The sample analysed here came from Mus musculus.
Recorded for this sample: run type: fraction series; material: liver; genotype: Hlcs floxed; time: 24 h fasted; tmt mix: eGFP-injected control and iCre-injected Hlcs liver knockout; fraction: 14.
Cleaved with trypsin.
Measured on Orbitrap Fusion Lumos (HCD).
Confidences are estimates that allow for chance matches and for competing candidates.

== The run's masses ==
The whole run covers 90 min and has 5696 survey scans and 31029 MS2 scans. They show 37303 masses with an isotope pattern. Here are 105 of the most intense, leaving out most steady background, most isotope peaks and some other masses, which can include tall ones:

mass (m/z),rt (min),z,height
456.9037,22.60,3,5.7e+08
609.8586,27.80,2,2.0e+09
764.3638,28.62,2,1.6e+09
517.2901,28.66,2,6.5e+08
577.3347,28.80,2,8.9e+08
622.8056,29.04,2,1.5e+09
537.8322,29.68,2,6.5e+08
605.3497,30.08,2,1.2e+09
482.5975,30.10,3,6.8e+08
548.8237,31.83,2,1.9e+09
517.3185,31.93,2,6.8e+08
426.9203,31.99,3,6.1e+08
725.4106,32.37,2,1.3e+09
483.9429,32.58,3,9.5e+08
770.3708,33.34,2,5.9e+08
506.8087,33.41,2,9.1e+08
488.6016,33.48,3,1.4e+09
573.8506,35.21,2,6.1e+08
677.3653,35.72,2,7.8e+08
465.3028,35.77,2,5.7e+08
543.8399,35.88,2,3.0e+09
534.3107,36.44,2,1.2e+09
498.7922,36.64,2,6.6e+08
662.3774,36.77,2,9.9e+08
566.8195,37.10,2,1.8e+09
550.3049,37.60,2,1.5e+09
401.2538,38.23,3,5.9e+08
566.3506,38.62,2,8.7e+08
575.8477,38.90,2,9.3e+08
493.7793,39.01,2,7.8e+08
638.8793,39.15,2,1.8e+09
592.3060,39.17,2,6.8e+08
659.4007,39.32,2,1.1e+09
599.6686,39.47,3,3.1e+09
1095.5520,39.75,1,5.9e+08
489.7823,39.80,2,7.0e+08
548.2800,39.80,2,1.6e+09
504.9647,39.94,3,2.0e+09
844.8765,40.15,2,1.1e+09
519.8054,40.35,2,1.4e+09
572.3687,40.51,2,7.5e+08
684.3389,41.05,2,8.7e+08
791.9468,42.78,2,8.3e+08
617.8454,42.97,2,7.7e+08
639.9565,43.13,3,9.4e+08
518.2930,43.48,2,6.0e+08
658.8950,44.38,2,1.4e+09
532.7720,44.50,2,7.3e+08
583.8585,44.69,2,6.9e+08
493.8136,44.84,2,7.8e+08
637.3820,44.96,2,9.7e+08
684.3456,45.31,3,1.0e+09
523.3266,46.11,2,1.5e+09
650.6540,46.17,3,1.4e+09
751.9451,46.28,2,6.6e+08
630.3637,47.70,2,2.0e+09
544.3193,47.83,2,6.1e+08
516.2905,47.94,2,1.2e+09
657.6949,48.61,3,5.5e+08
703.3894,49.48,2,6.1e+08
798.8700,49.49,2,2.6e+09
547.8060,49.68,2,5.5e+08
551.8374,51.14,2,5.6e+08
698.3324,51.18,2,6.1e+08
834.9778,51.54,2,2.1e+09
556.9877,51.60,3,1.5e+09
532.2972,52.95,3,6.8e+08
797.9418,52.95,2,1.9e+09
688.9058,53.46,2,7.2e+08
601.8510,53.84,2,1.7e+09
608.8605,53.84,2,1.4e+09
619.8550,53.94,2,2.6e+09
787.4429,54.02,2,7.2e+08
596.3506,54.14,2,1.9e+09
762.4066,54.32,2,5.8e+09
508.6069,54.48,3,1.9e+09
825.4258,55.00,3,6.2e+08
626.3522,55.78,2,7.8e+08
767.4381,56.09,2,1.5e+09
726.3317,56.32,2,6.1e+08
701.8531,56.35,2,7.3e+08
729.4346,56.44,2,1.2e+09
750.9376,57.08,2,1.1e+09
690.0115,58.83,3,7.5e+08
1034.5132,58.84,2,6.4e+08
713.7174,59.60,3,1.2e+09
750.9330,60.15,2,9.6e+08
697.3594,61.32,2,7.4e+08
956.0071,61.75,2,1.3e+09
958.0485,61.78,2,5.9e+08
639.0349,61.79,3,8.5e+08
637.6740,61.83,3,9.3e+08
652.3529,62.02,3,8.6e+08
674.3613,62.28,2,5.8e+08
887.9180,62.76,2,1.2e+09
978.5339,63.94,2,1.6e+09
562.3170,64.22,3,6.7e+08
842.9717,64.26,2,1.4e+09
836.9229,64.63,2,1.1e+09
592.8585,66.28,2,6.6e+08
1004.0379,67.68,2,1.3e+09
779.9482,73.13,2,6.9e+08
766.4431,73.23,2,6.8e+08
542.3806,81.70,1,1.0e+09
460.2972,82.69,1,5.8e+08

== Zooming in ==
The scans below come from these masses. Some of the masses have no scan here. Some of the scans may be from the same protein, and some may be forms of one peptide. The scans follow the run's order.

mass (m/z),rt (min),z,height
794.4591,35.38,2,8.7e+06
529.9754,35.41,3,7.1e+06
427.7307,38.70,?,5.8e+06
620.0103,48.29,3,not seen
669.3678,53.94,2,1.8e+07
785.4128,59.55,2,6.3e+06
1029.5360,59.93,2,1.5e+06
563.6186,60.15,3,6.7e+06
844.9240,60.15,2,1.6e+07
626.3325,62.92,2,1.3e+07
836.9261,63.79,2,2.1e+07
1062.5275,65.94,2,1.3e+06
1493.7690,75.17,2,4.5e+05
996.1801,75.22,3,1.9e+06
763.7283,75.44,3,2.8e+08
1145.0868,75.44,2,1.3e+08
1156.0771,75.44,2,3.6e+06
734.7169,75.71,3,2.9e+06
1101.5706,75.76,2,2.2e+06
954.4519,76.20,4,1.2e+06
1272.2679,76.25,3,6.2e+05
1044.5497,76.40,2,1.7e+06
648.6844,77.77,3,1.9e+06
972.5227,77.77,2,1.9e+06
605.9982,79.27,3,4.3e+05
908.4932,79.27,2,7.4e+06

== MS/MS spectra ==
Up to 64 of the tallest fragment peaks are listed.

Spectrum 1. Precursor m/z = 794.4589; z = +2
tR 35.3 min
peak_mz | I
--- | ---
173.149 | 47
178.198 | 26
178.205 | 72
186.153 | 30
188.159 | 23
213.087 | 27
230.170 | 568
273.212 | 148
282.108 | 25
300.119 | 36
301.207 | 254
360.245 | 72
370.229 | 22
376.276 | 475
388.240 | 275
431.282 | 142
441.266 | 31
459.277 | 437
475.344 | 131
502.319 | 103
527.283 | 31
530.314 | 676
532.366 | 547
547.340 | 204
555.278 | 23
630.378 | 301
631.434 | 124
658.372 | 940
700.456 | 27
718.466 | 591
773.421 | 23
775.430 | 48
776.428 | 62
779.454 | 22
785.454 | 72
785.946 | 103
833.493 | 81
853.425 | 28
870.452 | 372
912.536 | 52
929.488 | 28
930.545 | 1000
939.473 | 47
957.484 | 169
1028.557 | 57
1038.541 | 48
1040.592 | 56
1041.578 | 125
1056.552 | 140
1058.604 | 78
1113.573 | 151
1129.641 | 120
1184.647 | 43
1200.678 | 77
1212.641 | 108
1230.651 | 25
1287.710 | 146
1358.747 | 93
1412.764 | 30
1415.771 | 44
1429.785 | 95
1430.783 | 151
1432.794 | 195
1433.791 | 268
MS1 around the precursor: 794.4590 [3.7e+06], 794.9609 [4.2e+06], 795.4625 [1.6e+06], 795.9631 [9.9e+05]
Explained peaks: [(376.276, "y1 +K[TMT6plex]"), (475.344, "y2 +V"), (532.366, "y3 +G"), (631.434, "y4 +V"), (718.466, "y5 +S"), (833.493, "y6 +D"), (930.545, "y7 +P"), (1058.604, "y8 +Q"), (1129.641, "y9 +A"), (1200.678, "y10 +A"), (1287.710, "y11 +S"), (301.207, "b1 +[TMT6plex]-A"), (388.240, "b2 +S"), (459.277, "b3 +A"), (530.314, "b4 +A"), (658.372, "b5 +Q"), (870.452, "b7 +PD"), (957.484, "b8 +S"), (1056.552, "b9 +V"), (1113.573, "b10 +G"), (1212.641, "b11 +V"), (700.456, "y5-H2O"), (912.536, "y7-H2O"), (1040.592, "y8-H2O"), (1041.578, "y8-NH3"), (370.229, "b2-H2O"), (441.266, "b3-H2O"), (853.425, "b7-NH3"), (939.473, "b8-H2O"), (1038.541, "b9-H2O"), (273.212, "a1"), (360.245, "a2"), (431.282, "a3"), (502.319, "a4"), (630.378, "a5"), (929.488, "a8"), (1028.557, "a9"), (1184.647, "a11"), (785.454, "p-H2O++"), (785.946, "p-NH3++"), (213.087, "internal PD"), (282.108, "internal PDS-H2O"), (300.119, "internal PDS"), (555.278, "internal PDSVGV"), (230.170, "tag ion")]
Peptide: [TMT6plex]-ASAAQPDSVGVK[TMT6plex]
Assignment confidence: 99%

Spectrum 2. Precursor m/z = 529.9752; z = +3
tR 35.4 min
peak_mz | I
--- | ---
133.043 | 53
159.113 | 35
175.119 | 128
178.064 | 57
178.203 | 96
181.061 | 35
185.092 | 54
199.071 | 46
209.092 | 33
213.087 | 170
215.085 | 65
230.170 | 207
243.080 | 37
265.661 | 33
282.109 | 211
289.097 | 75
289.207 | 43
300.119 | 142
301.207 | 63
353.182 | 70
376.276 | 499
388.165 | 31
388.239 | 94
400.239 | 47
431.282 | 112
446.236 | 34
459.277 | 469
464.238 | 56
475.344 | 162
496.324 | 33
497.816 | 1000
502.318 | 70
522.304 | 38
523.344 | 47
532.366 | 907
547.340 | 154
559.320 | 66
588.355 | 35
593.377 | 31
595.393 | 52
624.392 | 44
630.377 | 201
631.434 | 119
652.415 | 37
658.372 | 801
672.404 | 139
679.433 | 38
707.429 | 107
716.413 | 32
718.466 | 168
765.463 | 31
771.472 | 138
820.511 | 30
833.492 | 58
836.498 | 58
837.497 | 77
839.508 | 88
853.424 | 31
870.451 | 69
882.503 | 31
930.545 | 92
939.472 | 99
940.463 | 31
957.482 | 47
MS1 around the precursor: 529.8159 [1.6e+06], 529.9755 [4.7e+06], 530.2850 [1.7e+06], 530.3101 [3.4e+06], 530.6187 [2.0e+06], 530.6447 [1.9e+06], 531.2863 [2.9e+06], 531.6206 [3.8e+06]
The same neutral mass as scan 1, in a different charge state and at about the same time. The peaks in common include that scan's b8, y1, y2, y3, y4, y5, y6 and y7.
Explained peaks: [(376.276, "y1 +K[TMT6plex]"), (475.344, "y2 +V"), (532.366, "y3 +G"), (631.434, "y4 +V"), (718.466, "y5 +S"), (833.492, "y6 +D"), (930.545, "y7 +P"), (301.207, "b1 +[TMT6plex]-A"), (388.239, "b2 +S"), (459.277, "b3 +A"), (658.372, "b5 +AQ"), (870.451, "b7 +PD"), (957.482, "b8 +S"), (853.424, "b7-NH3"), (939.472, "b8-H2O"), (940.463, "b8-NH3"), (431.282, "a3"), (630.377, "a5"), (185.092, "internal PD-CO"), (213.087, "internal PD"), (282.109, "internal PDS-H2O"), (300.119, "internal PDS"), (230.170, "tag ion")]
Peptide: [TMT6plex]-ASAAQPDSVGVK[TMT6plex]
Assignment confidence: 99%

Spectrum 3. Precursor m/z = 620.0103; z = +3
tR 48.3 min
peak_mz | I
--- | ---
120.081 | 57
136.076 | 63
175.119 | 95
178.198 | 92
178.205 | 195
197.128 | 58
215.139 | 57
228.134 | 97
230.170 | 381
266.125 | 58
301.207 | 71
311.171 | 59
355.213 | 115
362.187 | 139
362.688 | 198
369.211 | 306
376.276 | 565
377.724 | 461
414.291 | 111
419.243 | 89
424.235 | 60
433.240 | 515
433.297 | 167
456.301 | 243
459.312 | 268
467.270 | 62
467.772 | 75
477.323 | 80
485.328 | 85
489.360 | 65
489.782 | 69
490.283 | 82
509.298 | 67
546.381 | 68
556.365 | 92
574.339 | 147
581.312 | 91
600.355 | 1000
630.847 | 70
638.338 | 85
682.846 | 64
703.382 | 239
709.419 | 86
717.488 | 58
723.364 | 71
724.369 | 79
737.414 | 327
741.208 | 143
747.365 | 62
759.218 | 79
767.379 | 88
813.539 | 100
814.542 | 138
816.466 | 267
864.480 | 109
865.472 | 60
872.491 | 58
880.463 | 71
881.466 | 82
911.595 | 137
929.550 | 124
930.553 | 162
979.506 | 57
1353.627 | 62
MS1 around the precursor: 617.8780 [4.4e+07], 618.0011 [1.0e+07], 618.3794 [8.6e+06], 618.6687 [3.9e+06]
Explained peaks: [(376.276, "y1 +K[TMT6plex]"), (638.338, "y3 +DM[Oxidation]"), (767.379, "y4 +E"), (880.463, "y5 +L"), (301.207, "b1 +[TMT6plex]-A"), (414.291, "b2 +L"), (485.328, "b3 +A"), (600.355, "b4 +D"), (737.414, "b5 +H"), (369.211, "b5++"), (865.472, "b6 +Q"), (433.240, "b6++"), (489.782, "b7++ +I"), (459.312, "y2-CH4SO"), (574.339, "y3-CH4SO"), (703.382, "y4-CH4SO"), (816.466, "y5-CH4SO"), (929.550, "y6-CH4SO"), (424.235, "b6-H2O++"), (709.419, "a5"), (230.170, "tag ion"), (490.283, "b7++ isotope")]
Peptide: [TMT6plex]-ALADHQILEDM[Oxidation]K[TMT6plex]
Assignment confidence: 99%

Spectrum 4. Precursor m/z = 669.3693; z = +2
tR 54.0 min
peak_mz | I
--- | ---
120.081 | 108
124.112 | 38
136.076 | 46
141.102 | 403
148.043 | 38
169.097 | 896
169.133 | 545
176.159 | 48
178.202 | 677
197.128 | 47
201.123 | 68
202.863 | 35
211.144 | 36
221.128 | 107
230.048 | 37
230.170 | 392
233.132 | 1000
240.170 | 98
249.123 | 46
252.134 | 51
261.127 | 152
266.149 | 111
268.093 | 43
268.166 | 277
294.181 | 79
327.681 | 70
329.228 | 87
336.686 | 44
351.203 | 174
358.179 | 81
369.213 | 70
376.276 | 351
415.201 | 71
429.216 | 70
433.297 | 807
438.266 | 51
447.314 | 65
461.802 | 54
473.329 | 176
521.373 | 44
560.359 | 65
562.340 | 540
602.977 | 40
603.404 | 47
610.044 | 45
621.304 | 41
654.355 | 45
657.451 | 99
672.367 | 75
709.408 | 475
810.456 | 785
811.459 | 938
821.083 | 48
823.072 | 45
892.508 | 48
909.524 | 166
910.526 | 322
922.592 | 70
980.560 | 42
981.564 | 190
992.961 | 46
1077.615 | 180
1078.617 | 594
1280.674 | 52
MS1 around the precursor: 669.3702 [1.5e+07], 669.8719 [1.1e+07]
Explained peaks: [(376.276, "y1 +K[TMT6plex]"), (433.297, "y2 +G"), (562.340, "y3 +E"), (709.408, "y4 +F"), (810.456, "y5 +T"), (909.524, "y6 +V"), (980.560, "y7 +A"), (1077.615, "y8 +P"), (261.127, "b2 +M[Oxidation]L"), (358.179, "b3 +P"), (429.216, "b4 +A"), (197.128, "b2-CH4SO"), (294.181, "b3-CH4SO"), (233.132, "a2"), (268.166, "internal PAV"), (369.213, "internal PAVT"), (120.081, "imm. F"), (230.170, "tag ion")]
Peptide: M[Oxidation]LPAVTFEGK[TMT6plex]
Assignment confidence: 99%

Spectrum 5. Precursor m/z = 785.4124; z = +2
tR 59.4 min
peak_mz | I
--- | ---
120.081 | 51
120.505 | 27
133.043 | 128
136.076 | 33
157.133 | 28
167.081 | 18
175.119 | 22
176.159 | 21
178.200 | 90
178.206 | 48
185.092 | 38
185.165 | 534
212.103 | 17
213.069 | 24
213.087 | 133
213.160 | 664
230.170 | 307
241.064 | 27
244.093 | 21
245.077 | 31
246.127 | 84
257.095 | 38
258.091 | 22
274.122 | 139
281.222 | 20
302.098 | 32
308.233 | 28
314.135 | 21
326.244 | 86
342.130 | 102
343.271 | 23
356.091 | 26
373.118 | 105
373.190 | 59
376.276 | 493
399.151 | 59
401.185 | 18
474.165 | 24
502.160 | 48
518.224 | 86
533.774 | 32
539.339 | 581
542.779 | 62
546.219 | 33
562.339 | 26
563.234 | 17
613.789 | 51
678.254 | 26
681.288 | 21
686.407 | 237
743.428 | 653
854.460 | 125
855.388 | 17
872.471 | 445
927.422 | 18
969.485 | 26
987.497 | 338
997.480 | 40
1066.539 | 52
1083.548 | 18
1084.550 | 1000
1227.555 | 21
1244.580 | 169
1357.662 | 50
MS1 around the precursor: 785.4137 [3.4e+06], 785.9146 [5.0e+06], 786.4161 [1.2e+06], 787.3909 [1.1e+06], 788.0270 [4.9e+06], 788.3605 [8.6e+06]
Explained peaks: [(376.276, "y1 +K[TMT6plex]"), (539.339, "y2 +Y"), (686.407, "y3 +F"), (743.428, "y4 +G"), (872.471, "y5 +E"), (987.497, "y6 +D"), (1084.550, "y7 +P"), (542.779, "y7++"), (1244.580, "y8 +C[Carbamidomethyl]"), (1357.662, "y9 +I"), (213.160, "b2 +LV"), (326.244, "b3 +I"), (854.460, "y5-H2O"), (969.485, "y6-H2O"), (1066.539, "y7-H2O"), (533.774, "y7-H2O++"), (1227.555, "y8-NH3"), (613.789, "y8-H2O++"), (308.233, "b3-H2O"), (185.165, "a2"), (185.092, "internal PD-CO"), (213.087, "internal PD"), (245.077, "internal DE"), (246.127, "internal IC[Carbamidomethyl]-CO"), (258.091, "internal C[Carbamidomethyl]P"), (274.122, "internal IC[Carbamidomethyl]"), (302.098, "internal DEG"), (342.130, "internal PDE"), (373.118, "internal C[Carbamidomethyl]PD"), (373.190, "internal VIC[Carbamidomethyl]"), (399.151, "internal PDEG"), (502.160, "internal C[Carbamidomethyl]PDE"), (546.219, "internal PDEGF"), (120.081, "imm. F"), (133.043, "imm. C(cam)"), (136.076, "imm. Y"), (230.170, "tag ion")]
Peptide: LVIC[Carbamidomethyl]PDEGFYK[TMT6plex]
Assignment confidence: 99%

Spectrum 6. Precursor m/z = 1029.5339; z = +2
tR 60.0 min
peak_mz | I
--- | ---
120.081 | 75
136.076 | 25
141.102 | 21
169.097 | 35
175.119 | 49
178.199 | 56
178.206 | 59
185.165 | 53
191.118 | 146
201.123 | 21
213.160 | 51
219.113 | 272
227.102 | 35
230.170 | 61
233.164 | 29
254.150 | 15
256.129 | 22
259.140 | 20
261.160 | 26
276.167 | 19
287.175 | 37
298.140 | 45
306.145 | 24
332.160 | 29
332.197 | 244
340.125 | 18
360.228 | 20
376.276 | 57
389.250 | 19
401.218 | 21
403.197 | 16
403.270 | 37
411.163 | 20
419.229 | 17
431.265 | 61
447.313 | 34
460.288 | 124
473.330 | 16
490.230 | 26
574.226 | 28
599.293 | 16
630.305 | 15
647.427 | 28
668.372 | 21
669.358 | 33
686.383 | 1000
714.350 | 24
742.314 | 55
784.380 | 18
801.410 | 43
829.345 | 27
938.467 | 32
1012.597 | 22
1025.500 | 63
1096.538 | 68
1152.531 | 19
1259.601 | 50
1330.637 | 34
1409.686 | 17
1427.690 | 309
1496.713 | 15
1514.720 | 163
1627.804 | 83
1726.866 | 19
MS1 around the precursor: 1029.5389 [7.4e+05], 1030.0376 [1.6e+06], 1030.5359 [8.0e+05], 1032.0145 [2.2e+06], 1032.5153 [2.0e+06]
Explained peaks: [(175.119, "y1 +R"), (276.167, "y2 +T"), (389.250, "y3 +L"), (460.288, "y4 +A"), (686.383, "y6 +PE"), (801.410, "y7 +D"), (938.467, "y8 +H"), (1025.500, "y9 +S"), (1096.538, "y10 +A"), (1259.601, "y11 +Y"), (630.305, "y11++"), (1330.637, "y12 +A"), (1427.690, "y13 +P"), (714.350, "y13++"), (1514.720, "y14 +S"), (1627.804, "y15 +L"), (1726.866, "y16 +V"), (219.113, "b2 +AF"), (332.197, "b3 +I"), (431.265, "b4 +V"), (259.140, "y2-NH3"), (668.372, "y6-H2O"), (669.358, "y6-NH3"), (784.380, "y7-NH3"), (1409.686, "y13-H2O"), (1496.713, "y14-H2O"), (191.118, "a2"), (403.270, "a4"), (141.102, "internal PA-CO"), (169.097, "internal PA"), (185.165, "internal IV-CO"), (201.123, "internal LS"), (213.160, "internal IV"), (227.102, "internal PE"), (233.164, "internal FI-CO"), (256.129, "internal SPA"), (261.160, "internal FI"), (298.140, "internal PEA"), (306.145, "internal AYA"), (332.160, "internal PAY"), (340.125, "internal SHD"), (360.228, "internal FIV"), (403.197, "internal PAYA"), (411.163, "internal ASHD"), (490.230, "internal PAYAS"), (120.081, "imm. F"), (136.076, "imm. Y")]
Peptide: AFIVLSPAYASHDPEALTR
Assignment confidence: 99%

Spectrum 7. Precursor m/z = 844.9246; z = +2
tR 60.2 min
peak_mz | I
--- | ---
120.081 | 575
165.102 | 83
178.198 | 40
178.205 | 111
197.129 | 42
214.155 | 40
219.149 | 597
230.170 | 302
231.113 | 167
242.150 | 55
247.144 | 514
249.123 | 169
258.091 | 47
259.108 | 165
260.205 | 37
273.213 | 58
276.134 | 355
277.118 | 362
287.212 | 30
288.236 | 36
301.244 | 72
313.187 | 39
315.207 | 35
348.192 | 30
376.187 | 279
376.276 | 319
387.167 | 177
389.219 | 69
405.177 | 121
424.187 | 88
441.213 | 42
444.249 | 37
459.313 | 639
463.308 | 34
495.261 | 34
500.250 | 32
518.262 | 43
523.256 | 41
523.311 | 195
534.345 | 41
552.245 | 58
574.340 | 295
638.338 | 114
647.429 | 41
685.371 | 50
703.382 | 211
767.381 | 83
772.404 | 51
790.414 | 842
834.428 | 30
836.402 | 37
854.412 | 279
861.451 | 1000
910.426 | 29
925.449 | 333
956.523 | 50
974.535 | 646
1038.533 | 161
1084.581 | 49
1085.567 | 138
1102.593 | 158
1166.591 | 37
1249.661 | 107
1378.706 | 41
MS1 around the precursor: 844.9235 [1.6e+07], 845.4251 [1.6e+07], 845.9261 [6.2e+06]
Explained peaks: [(376.276, "y1 +K[TMT6plex]"), (523.311, "y2 +M[Oxidation]"), (638.338, "y3 +D"), (767.381, "y4 +E"), (854.412, "y5 +S"), (925.449, "y6 +A"), (1038.533, "y7 +L"), (1166.591, "y8 +Q"), (247.144, "b2 +VF"), (376.187, "b3 +E"), (523.256, "b4 +F"), (459.313, "y2-CH4SO"), (574.340, "y3-CH4SO"), (703.382, "y4-CH4SO"), (790.414, "y5-CH4SO"), (861.451, "y6-CH4SO"), (974.535, "y7-CH4SO"), (1102.593, "y8-CH4SO"), (1249.661, "y9-CH4SO"), (1378.706, "y10-CH4SO"), (219.149, "a2"), (348.192, "a3"), (495.261, "a4"), (313.187, "internal QLA"), (387.167, "internal EFQ-H2O"), (389.219, "internal FQL"), (405.177, "internal EFQ"), (424.187, "internal FEF"), (518.262, "internal EFQL"), (552.245, "internal FEFQ"), (120.081, "imm. F"), (230.170, "tag ion")]
Peptide: VFEFQLASEDM[Oxidation]K[TMT6plex]
Assignment confidence: 99%

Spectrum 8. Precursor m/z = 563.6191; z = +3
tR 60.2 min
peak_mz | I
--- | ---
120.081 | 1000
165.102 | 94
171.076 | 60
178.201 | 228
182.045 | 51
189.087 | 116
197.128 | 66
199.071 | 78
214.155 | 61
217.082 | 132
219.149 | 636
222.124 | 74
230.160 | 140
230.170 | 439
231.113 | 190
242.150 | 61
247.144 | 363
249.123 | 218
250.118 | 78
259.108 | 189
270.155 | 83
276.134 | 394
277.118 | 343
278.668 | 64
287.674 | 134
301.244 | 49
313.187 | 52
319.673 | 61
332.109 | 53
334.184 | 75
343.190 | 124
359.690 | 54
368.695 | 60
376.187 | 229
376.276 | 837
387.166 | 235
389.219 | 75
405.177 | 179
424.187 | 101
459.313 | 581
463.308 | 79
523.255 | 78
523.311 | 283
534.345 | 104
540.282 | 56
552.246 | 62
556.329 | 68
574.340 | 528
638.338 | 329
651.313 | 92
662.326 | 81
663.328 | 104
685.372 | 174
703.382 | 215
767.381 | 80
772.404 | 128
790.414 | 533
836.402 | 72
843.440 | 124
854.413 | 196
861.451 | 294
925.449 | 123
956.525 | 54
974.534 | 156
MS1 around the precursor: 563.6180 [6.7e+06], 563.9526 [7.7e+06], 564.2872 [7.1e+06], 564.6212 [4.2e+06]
Same neutral mass as scan 7, in a different charge state and at about the same time. Shared peaks include scan 7's b3, b4, y1, y2, y3, y4, y5 and y6.
Explained peaks: [(376.276, "y1 +K[TMT6plex]"), (523.311, "y2 +M[Oxidation]"), (638.338, "y3 +D"), (319.673, "y3++"), (767.381, "y4 +E"), (854.413, "y5 +S"), (925.449, "y6 +A"), (247.144, "b2 +VF"), (376.187, "b3 +E"), (523.255, "b4 +F"), (651.313, "b5 +Q"), (459.313, "y2-CH4SO"), (574.340, "y3-CH4SO"), (287.674, "y3-CH4SO++"), (703.382, "y4-CH4SO"), (790.414, "y5-CH4SO"), (836.402, "y5-H2O"), (861.451, "y6-CH4SO"), (974.534, "y7-CH4SO"), (219.149, "a2"), (313.187, "internal QLA"), (332.109, "internal SED"), (387.166, "internal EFQ-H2O"), (389.219, "internal FQL"), (405.177, "internal EFQ"), (424.187, "internal FEF"), (552.246, "internal FEFQ"), (120.081, "imm. F"), (230.170, "tag ion")]
Peptide: VFEFQLASEDM[Oxidation]K[TMT6plex]
Assignment confidence: 99%

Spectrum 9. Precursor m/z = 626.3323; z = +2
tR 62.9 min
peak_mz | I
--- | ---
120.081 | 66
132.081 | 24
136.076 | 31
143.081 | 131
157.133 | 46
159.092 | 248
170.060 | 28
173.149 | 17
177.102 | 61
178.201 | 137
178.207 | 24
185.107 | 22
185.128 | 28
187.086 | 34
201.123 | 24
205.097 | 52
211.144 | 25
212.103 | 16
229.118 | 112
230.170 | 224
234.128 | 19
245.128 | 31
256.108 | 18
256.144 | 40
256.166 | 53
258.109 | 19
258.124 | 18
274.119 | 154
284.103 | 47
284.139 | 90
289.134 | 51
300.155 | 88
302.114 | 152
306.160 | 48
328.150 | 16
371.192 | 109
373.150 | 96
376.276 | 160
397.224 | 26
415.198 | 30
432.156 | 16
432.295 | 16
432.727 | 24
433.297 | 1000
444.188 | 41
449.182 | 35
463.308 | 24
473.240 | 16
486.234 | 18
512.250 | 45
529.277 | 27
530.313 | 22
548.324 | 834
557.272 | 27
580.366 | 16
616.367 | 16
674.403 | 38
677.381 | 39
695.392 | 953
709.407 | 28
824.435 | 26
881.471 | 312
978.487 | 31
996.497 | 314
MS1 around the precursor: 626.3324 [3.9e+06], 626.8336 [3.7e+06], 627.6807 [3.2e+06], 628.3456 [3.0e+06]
Explained peaks: [(376.276, "y1 +K[TMT6plex]"), (433.297, "y2 +G"), (548.324, "y3 +D"), (695.392, "y4 +F"), (881.471, "y5 +W"), (996.497, "y6 +D"), (143.081, "b2 +AA"), (256.166, "b3 +I"), (371.192, "b4 +D"), (557.272, "b5 +W"), (530.313, "y3-H2O"), (677.381, "y4-H2O"), (432.727, "y5-NH3++"), (978.487, "y6-H2O"), (529.277, "a5"), (157.133, "internal AI-CO"), (185.128, "internal AI"), (201.123, "internal ID-CO"), (229.118, "internal ID"), (274.119, "internal DW-CO"), (300.155, "internal AID"), (302.114, "internal DW"), (415.198, "internal IDW"), (449.182, "internal DWF"), (486.234, "internal AIDW"), (120.081, "imm. F"), (159.092, "imm. W"), (230.170, "tag ion")]
Peptide: AAIDWFDGK[TMT6plex]
Assignment confidence: 99%

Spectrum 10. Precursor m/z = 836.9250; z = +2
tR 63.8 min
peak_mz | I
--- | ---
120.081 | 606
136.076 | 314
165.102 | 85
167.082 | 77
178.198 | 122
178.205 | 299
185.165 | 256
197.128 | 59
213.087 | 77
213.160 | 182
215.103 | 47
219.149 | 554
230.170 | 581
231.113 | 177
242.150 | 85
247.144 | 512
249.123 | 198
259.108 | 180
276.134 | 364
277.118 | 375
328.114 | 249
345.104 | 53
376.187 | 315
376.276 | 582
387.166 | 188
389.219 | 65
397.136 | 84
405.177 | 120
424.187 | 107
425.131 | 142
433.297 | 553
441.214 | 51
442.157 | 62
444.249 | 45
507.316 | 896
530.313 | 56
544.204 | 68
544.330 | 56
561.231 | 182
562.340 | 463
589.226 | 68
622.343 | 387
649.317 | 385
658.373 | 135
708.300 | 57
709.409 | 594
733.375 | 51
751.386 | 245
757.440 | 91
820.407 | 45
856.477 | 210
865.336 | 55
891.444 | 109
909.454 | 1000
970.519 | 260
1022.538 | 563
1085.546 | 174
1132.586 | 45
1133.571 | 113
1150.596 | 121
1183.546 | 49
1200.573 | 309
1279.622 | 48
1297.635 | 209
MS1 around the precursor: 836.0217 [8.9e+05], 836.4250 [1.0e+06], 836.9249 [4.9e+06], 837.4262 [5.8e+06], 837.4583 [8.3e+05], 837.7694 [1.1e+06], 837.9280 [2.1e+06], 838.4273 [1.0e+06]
Against scan 7, this peptide measures about 16.00 Da lighter. Shared peaks include that scan's b2, b3 and y1. Moved by the same mass: scan 7's y2 to 507.316, y3 to 622.343, y4 to 751.386, y6 to 909.454, y7 to 1022.538.
Explained peaks: [(376.276, "y1 +K[TMT6plex]"), (507.316, "y2 +M"), (622.343, "y3 +D"), (751.386, "y4 +E"), (909.454, "y6 +AS"), (1022.538, "y7 +L"), (1150.596, "y8 +Q"), (247.144, "b2 +VF"), (376.187, "b3 +E"), (733.375, "y4-H2O"), (820.407, "y5-H2O"), (891.444, "y6-H2O"), (1132.586, "y8-H2O"), (1133.571, "y8-NH3"), (219.149, "a2"), (242.150, "internal QL"), (249.123, "internal FE-CO"), (259.108, "internal FE-H2O"), (276.134, "internal FQ"), (277.118, "internal FE"), (387.166, "internal EFQ-H2O"), (389.219, "internal FQL"), (405.177, "internal EFQ"), (424.187, "internal FEF"), (120.081, "imm. F"), (230.170, "tag ion")]
Peptide: VFEFQLASEDMK[TMT6plex]
Assignment confidence: 99%

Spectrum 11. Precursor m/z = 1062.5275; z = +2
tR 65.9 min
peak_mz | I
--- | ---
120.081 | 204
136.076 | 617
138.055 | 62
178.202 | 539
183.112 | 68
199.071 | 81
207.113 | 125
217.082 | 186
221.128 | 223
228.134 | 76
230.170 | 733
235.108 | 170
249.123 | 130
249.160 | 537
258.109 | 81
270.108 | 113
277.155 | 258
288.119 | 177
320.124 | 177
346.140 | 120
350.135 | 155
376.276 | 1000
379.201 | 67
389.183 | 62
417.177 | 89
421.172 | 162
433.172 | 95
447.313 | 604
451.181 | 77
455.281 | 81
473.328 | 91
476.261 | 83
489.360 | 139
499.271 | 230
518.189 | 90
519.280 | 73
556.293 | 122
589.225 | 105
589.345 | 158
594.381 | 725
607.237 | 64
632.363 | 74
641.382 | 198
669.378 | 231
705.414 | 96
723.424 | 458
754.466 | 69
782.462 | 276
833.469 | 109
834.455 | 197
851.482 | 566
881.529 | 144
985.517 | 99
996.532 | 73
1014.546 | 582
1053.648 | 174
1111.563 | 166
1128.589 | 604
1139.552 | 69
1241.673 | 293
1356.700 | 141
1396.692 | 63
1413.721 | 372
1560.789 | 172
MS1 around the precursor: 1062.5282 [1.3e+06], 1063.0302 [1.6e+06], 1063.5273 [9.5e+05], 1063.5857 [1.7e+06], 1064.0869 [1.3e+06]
Explained peaks: [(376.276, "y1 +K[TMT6plex]"), (447.313, "y2 +A"), (594.381, "y3 +F"), (723.424, "y4 +E"), (851.482, "y5 +Q"), (1014.546, "y6 +Y"), (1128.589, "y7 +N"), (1241.673, "y8 +I"), (1356.700, "y9 +D"), (1413.721, "y10 +G"), (1560.789, "y11 +F"), (277.155, "b2 +IY"), (705.414, "y4-H2O"), (833.469, "y5-H2O"), (834.455, "y5-NH3"), (996.532, "y6-H2O"), (1111.563, "y7-NH3"), (1396.692, "y10-NH3"), (249.160, "a2"), (199.071, "internal DT-H2O"), (207.113, "internal YA-CO"), (217.082, "internal DT"), (221.128, "internal TF-CO"), (228.134, "internal IN"), (235.108, "internal YA"), (249.123, "internal TF"), (258.109, "internal QE"), (270.108, "internal ADT-H2O"), (288.119, "internal ADT"), (320.124, "internal FGD"), (350.135, "internal YAD"), (421.172, "internal YQE"), (451.181, "internal YADT"), (120.081, "imm. F"), (136.076, "imm. Y"), (230.170, "tag ion")]
Peptide: IYADTFGDINYQEFAK[TMT6plex]
Assignment confidence: 99%

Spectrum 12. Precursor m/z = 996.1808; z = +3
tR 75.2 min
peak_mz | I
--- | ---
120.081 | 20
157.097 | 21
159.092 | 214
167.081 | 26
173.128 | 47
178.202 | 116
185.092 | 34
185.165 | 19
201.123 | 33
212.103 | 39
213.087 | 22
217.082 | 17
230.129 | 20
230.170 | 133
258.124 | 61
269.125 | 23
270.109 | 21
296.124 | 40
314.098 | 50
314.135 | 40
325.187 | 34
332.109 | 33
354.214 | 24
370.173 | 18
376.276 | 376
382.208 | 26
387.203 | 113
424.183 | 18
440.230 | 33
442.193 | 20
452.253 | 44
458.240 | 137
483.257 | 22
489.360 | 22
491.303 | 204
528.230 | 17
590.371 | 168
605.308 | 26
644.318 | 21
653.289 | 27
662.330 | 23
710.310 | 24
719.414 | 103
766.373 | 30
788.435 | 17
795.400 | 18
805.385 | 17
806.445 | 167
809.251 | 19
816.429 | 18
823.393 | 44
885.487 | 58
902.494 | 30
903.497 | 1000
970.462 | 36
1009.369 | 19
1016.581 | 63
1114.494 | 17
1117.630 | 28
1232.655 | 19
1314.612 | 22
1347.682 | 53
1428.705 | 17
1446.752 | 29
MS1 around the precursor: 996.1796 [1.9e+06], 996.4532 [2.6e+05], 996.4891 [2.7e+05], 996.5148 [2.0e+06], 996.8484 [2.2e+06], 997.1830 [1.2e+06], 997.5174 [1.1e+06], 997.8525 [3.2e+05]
Explained peaks: [(376.276, "y1 +K[TMT6plex]"), (491.303, "y2 +D"), (590.371, "y3 +V"), (719.414, "y4 +E"), (806.445, "y5 +S"), (903.497, "y6 +P"), (452.253, "y6++"), (1016.581, "y7 +L"), (1117.630, "y8 +T"), (1232.655, "y9 +D"), (1347.682, "y10 +D"), (1446.752, "y11 +V"), (201.123, "b2 +SI"), (387.203, "b3 +W"), (458.240, "b4 +A"), (605.308, "b5 +F"), (662.330, "b6 +G"), (1314.612, "b13"), (788.435, "y5-H2O"), (885.487, "y6-H2O"), (440.230, "b4-H2O"), (644.318, "b6-H2O"), (173.128, "a2"), (157.097, "internal PS-CO"), (167.081, "internal PS-H2O"), (185.092, "internal PS"), (212.103, "internal PN"), (213.087, "internal PD"), (217.082, "internal DT"), (230.129, "internal WA-CO"), (258.124, "internal WA"), (269.125, "internal GPN"), (270.109, "internal GPD"), (296.124, "internal PSE-H2O"), (314.098, "internal DDT-H2O"), (314.135, "internal PSE"), (325.187, "internal PNI"), (332.109, "internal DDT"), (370.173, "internal TGPN"), (382.208, "internal GPNI"), (442.193, "internal PDATG"), (528.230, "internal PSEVD"), (120.081, "imm. F"), (159.092, "imm. W"), (230.170, "tag ion")]
Peptide: SIWAFGPDATGPNILVDDTLPSEVDK[TMT6plex]
Assignment confidence: 99%

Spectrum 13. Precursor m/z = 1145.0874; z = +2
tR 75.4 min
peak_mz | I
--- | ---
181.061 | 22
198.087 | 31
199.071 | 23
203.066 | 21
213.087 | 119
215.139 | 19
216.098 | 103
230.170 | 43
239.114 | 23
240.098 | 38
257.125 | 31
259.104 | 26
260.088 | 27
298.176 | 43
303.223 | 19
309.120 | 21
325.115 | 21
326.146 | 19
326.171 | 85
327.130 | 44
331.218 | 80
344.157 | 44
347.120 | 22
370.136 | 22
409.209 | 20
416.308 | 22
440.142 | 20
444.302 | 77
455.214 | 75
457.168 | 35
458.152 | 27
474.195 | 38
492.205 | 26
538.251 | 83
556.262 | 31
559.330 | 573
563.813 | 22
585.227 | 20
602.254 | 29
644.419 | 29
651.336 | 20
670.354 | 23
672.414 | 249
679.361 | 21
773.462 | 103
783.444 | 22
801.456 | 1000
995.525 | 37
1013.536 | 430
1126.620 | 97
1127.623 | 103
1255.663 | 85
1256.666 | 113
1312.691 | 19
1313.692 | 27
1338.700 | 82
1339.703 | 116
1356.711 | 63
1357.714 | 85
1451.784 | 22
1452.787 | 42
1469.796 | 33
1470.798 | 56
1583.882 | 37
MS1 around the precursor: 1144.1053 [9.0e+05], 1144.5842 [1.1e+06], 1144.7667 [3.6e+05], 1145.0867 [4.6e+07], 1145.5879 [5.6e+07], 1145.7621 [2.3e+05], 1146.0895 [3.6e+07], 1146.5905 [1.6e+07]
Explained peaks: [(492.205, "y5"), (331.218, "b1 +[TMT6plex]-T"), (444.302, "b2 +I"), (559.330, "b3 +D"), (672.414, "b4 +I"), (801.456, "b5 +E"), (1013.536, "b7 +PD"), (1126.620, "b8 +I"), (1255.663, "b9 +E"), (1356.711, "b10 +T"), (1469.796, "b11 +L"), (203.066, "y2-NH3"), (259.104, "y3-H2O"), (260.088, "y3-NH3"), (347.120, "y4-NH3"), (474.195, "y5-H2O"), (602.254, "y6-H2O"), (783.444, "b5-H2O"), (995.525, "b7-H2O"), (1338.700, "b10-H2O"), (1451.784, "b11-H2O"), (303.223, "a1"), (416.308, "a2"), (644.419, "a4"), (773.462, "a5"), (198.087, "internal SQ-H2O"), (213.087, "internal PD"), (215.139, "internal TL"), (216.098, "internal SQ"), (257.125, "internal QQ"), (326.146, "internal SQQ-H2O"), (326.171, "internal PDI"), (344.157, "internal SQQ"), (455.214, "internal DIEP"), (556.262, "internal PDIET"), (230.170, "tag ion"), (1127.623, "b8 isotope"), (1256.666, "b9 isotope"), (1339.703, "b10-H2O isotope"), (1357.714, "b10 isotope"), (1470.798, "b11 isotope")]
Peptide: [TMT6plex]-TIDIEPDIETLLSQQSGNS
Assignment confidence: 99%

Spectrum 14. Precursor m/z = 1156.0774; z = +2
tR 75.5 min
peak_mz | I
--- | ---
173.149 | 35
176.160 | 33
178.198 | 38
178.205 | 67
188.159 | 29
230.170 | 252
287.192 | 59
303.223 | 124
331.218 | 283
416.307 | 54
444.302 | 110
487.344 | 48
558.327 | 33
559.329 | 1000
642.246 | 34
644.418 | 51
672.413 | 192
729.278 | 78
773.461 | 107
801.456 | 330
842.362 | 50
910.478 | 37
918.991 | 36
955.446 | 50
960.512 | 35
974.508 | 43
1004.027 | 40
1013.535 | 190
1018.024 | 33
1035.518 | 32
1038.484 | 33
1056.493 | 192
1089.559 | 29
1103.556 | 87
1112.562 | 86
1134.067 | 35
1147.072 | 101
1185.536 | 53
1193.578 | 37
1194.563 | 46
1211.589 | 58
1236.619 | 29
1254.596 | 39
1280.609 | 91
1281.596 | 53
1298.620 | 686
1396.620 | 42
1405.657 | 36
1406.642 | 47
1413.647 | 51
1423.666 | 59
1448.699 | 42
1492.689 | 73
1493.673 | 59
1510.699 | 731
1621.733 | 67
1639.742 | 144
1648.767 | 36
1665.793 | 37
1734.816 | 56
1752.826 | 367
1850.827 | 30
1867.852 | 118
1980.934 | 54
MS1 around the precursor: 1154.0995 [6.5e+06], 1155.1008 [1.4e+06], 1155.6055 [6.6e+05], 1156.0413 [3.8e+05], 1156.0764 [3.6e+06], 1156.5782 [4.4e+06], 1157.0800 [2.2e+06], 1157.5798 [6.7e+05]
Explained peaks: no ion series assigned
Peptide: no reliable match

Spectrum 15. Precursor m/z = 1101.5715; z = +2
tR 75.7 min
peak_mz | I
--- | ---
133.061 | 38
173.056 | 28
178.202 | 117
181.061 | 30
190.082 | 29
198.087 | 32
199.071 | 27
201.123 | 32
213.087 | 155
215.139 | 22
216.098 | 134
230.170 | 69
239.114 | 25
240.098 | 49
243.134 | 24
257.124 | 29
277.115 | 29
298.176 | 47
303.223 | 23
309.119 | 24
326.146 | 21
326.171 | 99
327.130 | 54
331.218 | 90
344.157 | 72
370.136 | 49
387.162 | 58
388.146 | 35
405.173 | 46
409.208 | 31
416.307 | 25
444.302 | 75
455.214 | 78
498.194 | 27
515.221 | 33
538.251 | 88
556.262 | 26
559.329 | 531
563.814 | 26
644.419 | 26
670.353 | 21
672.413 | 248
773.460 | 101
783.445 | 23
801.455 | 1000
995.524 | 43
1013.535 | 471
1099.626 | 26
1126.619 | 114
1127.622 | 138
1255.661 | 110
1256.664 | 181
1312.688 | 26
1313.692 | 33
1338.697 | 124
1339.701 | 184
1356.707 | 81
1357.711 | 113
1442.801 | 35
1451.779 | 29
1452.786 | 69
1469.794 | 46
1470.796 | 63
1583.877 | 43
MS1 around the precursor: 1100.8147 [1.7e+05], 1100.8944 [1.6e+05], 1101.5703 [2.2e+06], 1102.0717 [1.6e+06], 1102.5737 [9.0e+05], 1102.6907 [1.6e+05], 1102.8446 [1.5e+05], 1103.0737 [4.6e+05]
Compared with scan 13, the neutral mass is about 87.03 Da lighter. Recurring here: scan 13's b3, b4, b5, b7, b8, b9, b10 and b11. Shifted by that mass: scan 13's y5 to 405.173 (y4 here).
Explained peaks: [(133.061, "y1 +N"), (190.082, "y2 +G"), (277.115, "y3 +S"), (405.173, "y4 +Q"), (331.218, "b1 +[TMT6plex]-T"), (444.302, "b2 +I"), (559.329, "b3 +D"), (672.413, "b4 +I"), (801.455, "b5 +E"), (1013.535, "b7 +PD"), (1126.619, "b8 +I"), (1255.661, "b9 +E"), (1356.707, "b10 +T"), (1469.794, "b11 +L"), (173.056, "y2-NH3"), (387.162, "y4-H2O"), (388.146, "y4-NH3"), (515.221, "y5-H2O"), (783.445, "b5-H2O"), (995.524, "b7-H2O"), (1338.697, "b10-H2O"), (1451.779, "b11-H2O"), (303.223, "a1"), (416.307, "a2"), (644.419, "a4"), (773.460, "a5"), (198.087, "internal SQ-H2O"), (201.123, "internal LS"), (213.087, "internal PD"), (215.139, "internal TL"), (216.098, "internal SQ"), (243.134, "internal IE"), (257.124, "internal QQ"), (326.146, "internal SQQ-H2O"), (326.171, "internal PDI"), (344.157, "internal SQQ"), (455.214, "internal DIEP"), (556.262, "internal PDIET"), (230.170, "tag ion"), (1127.622, "b8 isotope"), (1339.701, "b10-H2O isotope"), (1357.711, "b10 isotope"), (1470.796, "b11 isotope")]
Peptide: [TMT6plex]-TIDIEPDIETLLSQQSGN
Assignment confidence: 99%

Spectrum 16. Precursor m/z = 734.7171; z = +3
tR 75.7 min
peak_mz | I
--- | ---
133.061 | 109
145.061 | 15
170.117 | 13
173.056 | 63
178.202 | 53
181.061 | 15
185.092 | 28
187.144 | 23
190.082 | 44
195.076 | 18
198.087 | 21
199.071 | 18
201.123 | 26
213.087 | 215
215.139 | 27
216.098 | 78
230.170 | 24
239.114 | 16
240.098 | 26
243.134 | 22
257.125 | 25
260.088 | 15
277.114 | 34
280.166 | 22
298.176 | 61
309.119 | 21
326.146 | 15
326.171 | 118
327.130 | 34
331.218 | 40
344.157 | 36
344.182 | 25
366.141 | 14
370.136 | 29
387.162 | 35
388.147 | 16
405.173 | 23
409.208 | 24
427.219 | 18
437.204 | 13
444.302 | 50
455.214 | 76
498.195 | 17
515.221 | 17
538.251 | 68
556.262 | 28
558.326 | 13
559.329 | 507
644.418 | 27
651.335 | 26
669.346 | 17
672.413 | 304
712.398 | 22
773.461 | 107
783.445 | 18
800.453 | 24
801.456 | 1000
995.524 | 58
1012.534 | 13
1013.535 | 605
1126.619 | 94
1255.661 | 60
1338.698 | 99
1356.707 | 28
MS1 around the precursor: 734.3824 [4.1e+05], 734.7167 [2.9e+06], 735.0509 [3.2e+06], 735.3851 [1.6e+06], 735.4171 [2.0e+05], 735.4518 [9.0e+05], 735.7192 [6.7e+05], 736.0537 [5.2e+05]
Same neutral mass as scan 15, at another charge and at about the same time. Recurring here: scan 15's b7, b8, b9, b10, y1, y2, y3 and y4.
Explained peaks: [(133.061, "y1 +N"), (190.082, "y2 +G"), (277.114, "y3 +S"), (405.173, "y4 +Q"), (331.218, "b1 +[TMT6plex]-T"), (444.302, "b2 +I"), (559.329, "b3 +D"), (672.413, "b4 +I"), (801.456, "b5 +E"), (1013.535, "b7 +PD"), (1126.619, "b8 +I"), (1255.661, "b9 +E"), (1356.707, "b10 +T"), (173.056, "y2-NH3"), (260.088, "y3-NH3"), (387.162, "y4-H2O"), (388.147, "y4-NH3"), (515.221, "y5-H2O"), (783.445, "b5-H2O"), (995.524, "b7-H2O"), (1338.698, "b10-H2O"), (644.418, "a4"), (773.461, "a5"), (145.061, "internal SG"), (185.092, "internal PD-CO"), (187.144, "internal TL-CO"), (198.087, "internal SQ-H2O"), (201.123, "internal LS"), (213.087, "internal PD"), (215.139, "internal TL"), (216.098, "internal SQ"), (243.134, "internal IE"), (257.125, "internal QQ"), (326.146, "internal SQQ-H2O"), (326.171, "internal PDI"), (344.157, "internal SQQ"), (344.182, "internal IET"), (455.214, "internal DIEP"), (556.262, "internal PDIET"), (669.346, "internal PDIETL"), (230.170, "tag ion")]
Peptide: [TMT6plex]-TIDIEPDIETLLSQQSGN
Assignment confidence: 99%

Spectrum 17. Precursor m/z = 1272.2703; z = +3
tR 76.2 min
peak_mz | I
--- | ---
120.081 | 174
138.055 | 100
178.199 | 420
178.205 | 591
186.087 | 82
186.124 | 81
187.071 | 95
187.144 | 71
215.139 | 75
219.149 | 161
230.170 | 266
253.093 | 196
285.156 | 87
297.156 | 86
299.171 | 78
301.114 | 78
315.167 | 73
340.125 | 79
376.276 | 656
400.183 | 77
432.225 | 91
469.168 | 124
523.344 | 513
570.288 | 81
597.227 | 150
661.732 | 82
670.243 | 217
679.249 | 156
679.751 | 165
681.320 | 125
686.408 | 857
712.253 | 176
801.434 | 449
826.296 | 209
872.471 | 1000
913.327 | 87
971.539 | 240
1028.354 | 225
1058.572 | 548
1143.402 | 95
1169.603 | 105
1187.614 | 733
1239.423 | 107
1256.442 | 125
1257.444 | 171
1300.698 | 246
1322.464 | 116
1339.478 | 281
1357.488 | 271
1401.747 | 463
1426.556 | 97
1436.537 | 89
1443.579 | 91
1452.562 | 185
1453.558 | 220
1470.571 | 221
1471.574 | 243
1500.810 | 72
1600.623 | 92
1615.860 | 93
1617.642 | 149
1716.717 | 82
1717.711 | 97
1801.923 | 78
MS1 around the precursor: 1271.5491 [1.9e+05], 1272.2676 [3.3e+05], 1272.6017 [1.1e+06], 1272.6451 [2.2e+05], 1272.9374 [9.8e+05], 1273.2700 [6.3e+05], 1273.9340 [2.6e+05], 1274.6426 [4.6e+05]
Explained peaks: [(376.276, "y1 +K[TMT6plex]"), (523.344, "y2 +F"), (686.408, "y3 +Y"), (801.434, "y4 +D"), (872.471, "y5 +A"), (971.539, "y6 +V"), (1058.572, "y7 +S"), (1187.614, "y8 +E"), (1300.698, "y9 +I"), (1401.747, "y10 +T"), (1500.810, "y11 +V"), (253.093, "b2 +HD"), (340.125, "b3 +S"), (469.168, "b4 +E"), (597.227, "b5 +Q"), (712.253, "b6 +D"), (826.296, "b7 +N"), (913.327, "b8 +S"), (1028.354, "b9 +D"), (1256.442, "b11 +NN"), (1357.488, "b12 +T"), (679.249, "b12++"), (1470.571, "b13 +I"), (1617.642, "b14 +F"), (1716.717, "b15 +V"), (1169.603, "y8-H2O"), (1239.423, "b11-NH3"), (1339.478, "b12-H2O"), (670.243, "b12-H2O++"), (1452.562, "b13-H2O"), (1453.558, "b13-NH3"), (1600.623, "b14-NH3"), (186.087, "internal QG"), (187.071, "internal GE"), (187.144, "internal TI-CO"), (215.139, "internal TI"), (285.156, "internal VQG"), (297.156, "internal NVT-H2O"), (299.171, "internal QGL"), (301.114, "internal GEN"), (315.167, "internal NVT"), (400.183, "internal GENV"), (432.225, "internal FVQG"), (120.081, "imm. F"), (230.170, "tag ion"), (679.751, "b12++ isotope"), (1257.444, "b11 isotope"), (1471.574, "b13 isotope"), (1717.711, "b15 isotope")]
Peptide: HDSEQDNSDNNTIFVQGLGENVTIESVADYFK[TMT6plex]
Assignment confidence: 99%

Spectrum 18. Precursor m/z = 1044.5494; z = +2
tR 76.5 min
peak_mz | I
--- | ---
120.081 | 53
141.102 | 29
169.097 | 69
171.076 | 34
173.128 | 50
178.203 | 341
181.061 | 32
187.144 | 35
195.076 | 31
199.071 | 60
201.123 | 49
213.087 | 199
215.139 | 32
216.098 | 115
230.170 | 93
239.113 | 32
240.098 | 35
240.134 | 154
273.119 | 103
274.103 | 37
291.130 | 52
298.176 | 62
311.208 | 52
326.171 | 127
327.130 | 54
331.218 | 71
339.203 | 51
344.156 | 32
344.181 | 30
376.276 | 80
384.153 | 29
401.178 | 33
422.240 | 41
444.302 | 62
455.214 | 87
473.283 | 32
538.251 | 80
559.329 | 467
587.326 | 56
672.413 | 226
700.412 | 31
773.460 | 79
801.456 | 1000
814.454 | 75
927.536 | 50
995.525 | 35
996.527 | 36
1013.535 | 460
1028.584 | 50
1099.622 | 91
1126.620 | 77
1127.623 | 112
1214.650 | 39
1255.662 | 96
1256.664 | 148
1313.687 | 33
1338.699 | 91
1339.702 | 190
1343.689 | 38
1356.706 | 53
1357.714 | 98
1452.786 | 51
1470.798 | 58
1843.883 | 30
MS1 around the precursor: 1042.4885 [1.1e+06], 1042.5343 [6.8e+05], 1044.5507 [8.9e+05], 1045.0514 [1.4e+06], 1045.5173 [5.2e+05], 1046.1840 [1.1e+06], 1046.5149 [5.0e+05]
Compared with scan 15, the neutral mass is about 114.04 Da lighter. The peaks in common include that scan's b2, b3, b4, b5, b7, b8, b9 and b10. Moved by the same mass: that scan's y4 to 291.130 (y3 here).
Explained peaks: [(291.130, "y3 +QSG"), (331.218, "b1 +[TMT6plex]-T"), (444.302, "b2 +I"), (559.329, "b3 +D"), (672.413, "b4 +I"), (801.456, "b5 +E"), (1013.535, "b7 +PD"), (1126.620, "b8 +I"), (1255.662, "b9 +E"), (1356.706, "b10 +T"), (273.119, "y3-H2O"), (274.103, "y3-NH3"), (401.178, "y4-H2O"), (995.525, "b7-H2O"), (1338.699, "b10-H2O"), (773.460, "a5"), (173.128, "internal LS-CO"), (187.144, "internal TL-CO"), (201.123, "internal LS"), (213.087, "internal PD"), (215.139, "internal TL"), (216.098, "internal SQ"), (326.171, "internal PDI"), (344.156, "internal SQQ"), (344.181, "internal IET"), (455.214, "internal DIEP"), (230.170, "tag ion"), (996.527, "b7-H2O isotope"), (1256.664, "b9 isotope")]
Peptide: [TMT6plex]-TIDIEPDIETLLSQQSG
Assignment confidence: 99%

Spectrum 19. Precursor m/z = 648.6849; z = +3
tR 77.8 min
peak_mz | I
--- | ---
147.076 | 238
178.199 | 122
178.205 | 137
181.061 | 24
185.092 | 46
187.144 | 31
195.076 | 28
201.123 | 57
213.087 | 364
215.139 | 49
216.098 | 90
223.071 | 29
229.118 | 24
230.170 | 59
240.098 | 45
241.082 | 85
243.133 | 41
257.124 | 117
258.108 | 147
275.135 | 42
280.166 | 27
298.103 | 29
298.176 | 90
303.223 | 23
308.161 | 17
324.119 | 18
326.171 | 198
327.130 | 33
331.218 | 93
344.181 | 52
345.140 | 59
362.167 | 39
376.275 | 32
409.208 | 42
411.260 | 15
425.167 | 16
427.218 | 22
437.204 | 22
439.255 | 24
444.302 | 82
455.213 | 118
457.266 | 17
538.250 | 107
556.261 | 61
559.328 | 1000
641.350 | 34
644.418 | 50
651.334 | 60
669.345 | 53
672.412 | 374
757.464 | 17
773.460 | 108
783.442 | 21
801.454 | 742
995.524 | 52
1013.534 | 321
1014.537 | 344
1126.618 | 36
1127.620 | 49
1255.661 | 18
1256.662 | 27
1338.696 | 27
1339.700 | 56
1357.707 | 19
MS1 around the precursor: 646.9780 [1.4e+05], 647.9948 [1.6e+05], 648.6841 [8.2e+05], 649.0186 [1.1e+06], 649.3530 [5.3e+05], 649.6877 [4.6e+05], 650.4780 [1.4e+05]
Relative to scan 18, the neutral mass is about 144.05 Da lighter. The peaks in common include that scan's b1, b2, b3, b4, b5, b7, b8 and b9. Shifted by that mass: scan 18's y3 to 147.076 (y1 here).
Explained peaks: [(147.076, "y1 +Q"), (275.135, "y2 +Q"), (362.167, "y3 +S"), (331.218, "b1 +[TMT6plex]-T"), (444.302, "b2 +I"), (559.328, "b3 +D"), (672.412, "b4 +I"), (801.454, "b5 +E"), (1013.534, "b7 +PD"), (1126.618, "b8 +I"), (1255.661, "b9 +E"), (257.124, "y2-H2O"), (258.108, "y2-NH3"), (345.140, "y3-NH3"), (783.442, "b5-H2O"), (995.524, "b7-H2O"), (1338.696, "b10-H2O"), (303.223, "a1"), (644.418, "a4"), (773.460, "a5"), (185.092, "internal PD-CO"), (187.144, "internal TL-CO"), (201.123, "internal LS"), (213.087, "internal PD"), (215.139, "internal TL"), (216.098, "internal SQ"), (229.118, "internal ID"), (243.133, "internal IE"), (326.171, "internal PDI"), (344.181, "internal IET"), (455.213, "internal DIEP"), (457.266, "internal IETL"), (556.261, "internal PDIET"), (669.345, "internal PDIETL"), (230.170, "tag ion"), (1014.537, "b7 isotope"), (1127.620, "b8 isotope"), (1256.662, "b9 isotope")]
Peptide: [TMT6plex]-TIDIEPDIETLLSQQ
Assignment confidence: 99%

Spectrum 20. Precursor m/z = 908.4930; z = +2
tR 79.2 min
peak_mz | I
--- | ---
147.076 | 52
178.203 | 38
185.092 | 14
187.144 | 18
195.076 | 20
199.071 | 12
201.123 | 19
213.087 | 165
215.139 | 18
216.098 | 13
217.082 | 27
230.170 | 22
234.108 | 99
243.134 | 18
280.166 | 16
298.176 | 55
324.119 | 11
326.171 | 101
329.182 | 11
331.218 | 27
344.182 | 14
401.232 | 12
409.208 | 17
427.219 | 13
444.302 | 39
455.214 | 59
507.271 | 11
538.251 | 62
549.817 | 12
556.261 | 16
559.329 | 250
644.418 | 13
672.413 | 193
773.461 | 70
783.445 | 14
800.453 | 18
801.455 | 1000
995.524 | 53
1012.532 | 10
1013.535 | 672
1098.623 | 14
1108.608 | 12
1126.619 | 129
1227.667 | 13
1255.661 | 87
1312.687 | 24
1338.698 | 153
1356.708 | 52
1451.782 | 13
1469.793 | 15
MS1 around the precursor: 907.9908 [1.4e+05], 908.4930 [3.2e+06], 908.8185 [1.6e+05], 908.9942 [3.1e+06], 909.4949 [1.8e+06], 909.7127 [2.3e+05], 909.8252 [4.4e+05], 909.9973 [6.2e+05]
Relative to scan 19, the neutral mass is about 128.06 Da lighter. Shared peaks include that scan's b2, b3, b4, b5, b7, b8, b9 and y1. Shifted by that mass: that scan's y3 to 234.108 (y2 here).
Explained peaks: [(147.076, "y1 +Q"), (234.108, "y2 +S"), (331.218, "b1 +[TMT6plex]-T"), (444.302, "b2 +I"), (559.329, "b3 +D"), (672.413, "b4 +I"), (801.455, "b5 +E"), (1013.535, "b7 +PD"), (1126.619, "b8 +I"), (1255.661, "b9 +E"), (1356.708, "b10 +T"), (1469.793, "b11 +L"), (216.098, "y2-H2O"), (217.082, "y2-NH3"), (329.182, "y3-H2O"), (783.445, "b5-H2O"), (995.524, "b7-H2O"), (1108.608, "b8-H2O"), (1338.698, "b10-H2O"), (1451.782, "b11-H2O"), (644.418, "a4"), (773.461, "a5"), (1098.623, "a8"), (1227.667, "a9"), (185.092, "internal PD-CO"), (187.144, "internal TL-CO"), (201.123, "internal LS"), (213.087, "internal PD"), (215.139, "internal TL"), (243.134, "internal IE"), (326.171, "internal PDI"), (344.182, "internal IET"), (455.214, "internal DIEP"), (556.261, "internal PDIET"), (230.170, "tag ion")]
Peptide: [TMT6plex]-TIDIEPDIETLLSQ
Assignment confidence: 99%

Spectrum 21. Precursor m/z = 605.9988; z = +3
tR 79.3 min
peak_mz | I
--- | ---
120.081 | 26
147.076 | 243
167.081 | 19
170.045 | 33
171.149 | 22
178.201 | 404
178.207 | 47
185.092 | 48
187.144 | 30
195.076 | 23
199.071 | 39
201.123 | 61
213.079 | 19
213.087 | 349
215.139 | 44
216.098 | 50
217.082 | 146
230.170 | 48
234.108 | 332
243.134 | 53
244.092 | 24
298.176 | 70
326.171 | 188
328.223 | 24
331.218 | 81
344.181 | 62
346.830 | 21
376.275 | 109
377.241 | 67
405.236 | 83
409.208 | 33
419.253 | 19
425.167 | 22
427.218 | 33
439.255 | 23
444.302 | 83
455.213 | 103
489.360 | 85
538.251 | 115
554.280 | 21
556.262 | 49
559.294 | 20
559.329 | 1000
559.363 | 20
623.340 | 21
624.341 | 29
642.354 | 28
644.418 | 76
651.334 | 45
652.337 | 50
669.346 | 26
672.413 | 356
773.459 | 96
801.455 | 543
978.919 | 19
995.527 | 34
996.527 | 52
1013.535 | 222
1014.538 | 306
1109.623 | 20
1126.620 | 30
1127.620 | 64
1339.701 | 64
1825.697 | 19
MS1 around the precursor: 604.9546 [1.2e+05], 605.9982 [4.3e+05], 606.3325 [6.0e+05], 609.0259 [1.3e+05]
The same neutral mass as scan 20, in a different charge state and at about the same time. Recurring here: scan 20's b2, b3, b4, b5, b7, b8, y1 and y2.
Explained peaks: [(147.076, "y1 +Q"), (234.108, "y2 +S"), (331.218, "b1 +[TMT6plex]-T"), (444.302, "b2 +I"), (559.329, "b3 +D"), (672.413, "b4 +I"), (801.455, "b5 +E"), (1013.535, "b7 +PD"), (1126.620, "b8 +I"), (216.098, "y2-H2O"), (217.082, "y2-NH3"), (995.527, "b7-H2O"), (644.418, "a4"), (773.459, "a5"), (185.092, "internal PD-CO"), (187.144, "internal TL-CO"), (201.123, "internal LS"), (213.087, "internal PD"), (215.139, "internal TL"), (243.134, "internal IE"), (326.171, "internal PDI"), (328.223, "internal TLL"), (344.181, "internal IET"), (455.213, "internal DIEP"), (556.262, "internal PDIET"), (669.346, "internal PDIETL"), (230.170, "tag ion")]
Peptide: [TMT6plex]-TIDIEPDIETLLSQ
Assignment confidence: 99%

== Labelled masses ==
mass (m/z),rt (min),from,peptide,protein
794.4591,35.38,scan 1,[TMT6plex]-ASAAQPDSVGVK[TMT6plex],Trim25
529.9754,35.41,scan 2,[TMT6plex]-ASAAQPDSVGVK[TMT6plex],Trim25
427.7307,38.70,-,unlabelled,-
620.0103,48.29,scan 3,[TMT6plex]-ALADHQILEDM[Oxidation]K[TMT6plex],Uap1l1
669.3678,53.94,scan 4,M[Oxidation]LPAVTFEGK[TMT6plex],Uap1l1
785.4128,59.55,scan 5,LVIC[Carbamidomethyl]PDEGFYK[TMT6plex],Ube2m
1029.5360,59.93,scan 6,AFIVLSPAYASHDPEALTR,Acsm5
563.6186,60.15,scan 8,VFEFQLASEDM[Oxidation]K[TMT6plex],Akr1c14
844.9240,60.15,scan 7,VFEFQLASEDM[Oxidation]K[TMT6plex],Akr1c14
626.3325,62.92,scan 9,AAIDWFDGK[TMT6plex],Fus
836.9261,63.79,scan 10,VFEFQLASEDMK[TMT6plex],Akr1c14
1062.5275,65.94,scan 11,IYADTFGDINYQEFAK[TMT6plex],Eftud2
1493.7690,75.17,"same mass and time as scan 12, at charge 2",SIWAFGPDATGPNILVDDTLPSEVDK[TMT6plex],Eftud2
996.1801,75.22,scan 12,SIWAFGPDATGPNILVDDTLPSEVDK[TMT6plex],Eftud2
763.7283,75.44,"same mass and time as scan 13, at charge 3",[TMT6plex]-TIDIEPDIETLLSQQSGNS,Gpx1
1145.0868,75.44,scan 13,[TMT6plex]-TIDIEPDIETLLSQQSGNS,Gpx1
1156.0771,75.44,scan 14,unlabelled,-
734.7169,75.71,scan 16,[TMT6plex]-TIDIEPDIETLLSQQSGN,Gpx1
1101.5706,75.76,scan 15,[TMT6plex]-TIDIEPDIETLLSQQSGN,Gpx1
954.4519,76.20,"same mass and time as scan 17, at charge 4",HDSEQDNSDNNTIFVQGLGENVTIESVADYFK[TMT6plex],Fus
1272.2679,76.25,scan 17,HDSEQDNSDNNTIFVQGLGENVTIESVADYFK[TMT6plex],Fus
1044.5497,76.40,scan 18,[TMT6plex]-TIDIEPDIETLLSQQSG,Gpx1
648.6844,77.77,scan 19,[TMT6plex]-TIDIEPDIETLLSQQ,Gpx1
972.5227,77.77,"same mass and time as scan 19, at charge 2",[TMT6plex]-TIDIEPDIETLLSQQ,Gpx1
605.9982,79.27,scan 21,[TMT6plex]-TIDIEPDIETLLSQ,Gpx1
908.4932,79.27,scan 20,[TMT6plex]-TIDIEPDIETLLSQ,Gpx1

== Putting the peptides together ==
- Scans 3 and 4: 2 peptides of UDP-N-acetylhexosamine pyrophosphorylase-like protein 1 (Uap1l1, Q3TW96). These scans cover residues 201-210 and 232-243 of its 507 residues.
- Scans 9 and 17: 2 peptides of RNA-binding protein FUS (Fus, P56959). These scans cover residues 268-299 and 342-350 of its 518 residues.
- Scans 11 and 12: 2 peptides of 116 kDa U5 small nuclear ribonucleoprotein component (Eftud2, O08810). These scans cover residues 325-340 and 730-755 of its 971 residues.
- Scans 13, 15, 16, 18, 19, 20 and 21: 5 peptides of Glutathione peroxidase 1 (Gpx1, P11352). These scans cover residues 183-201 of its 201 residues.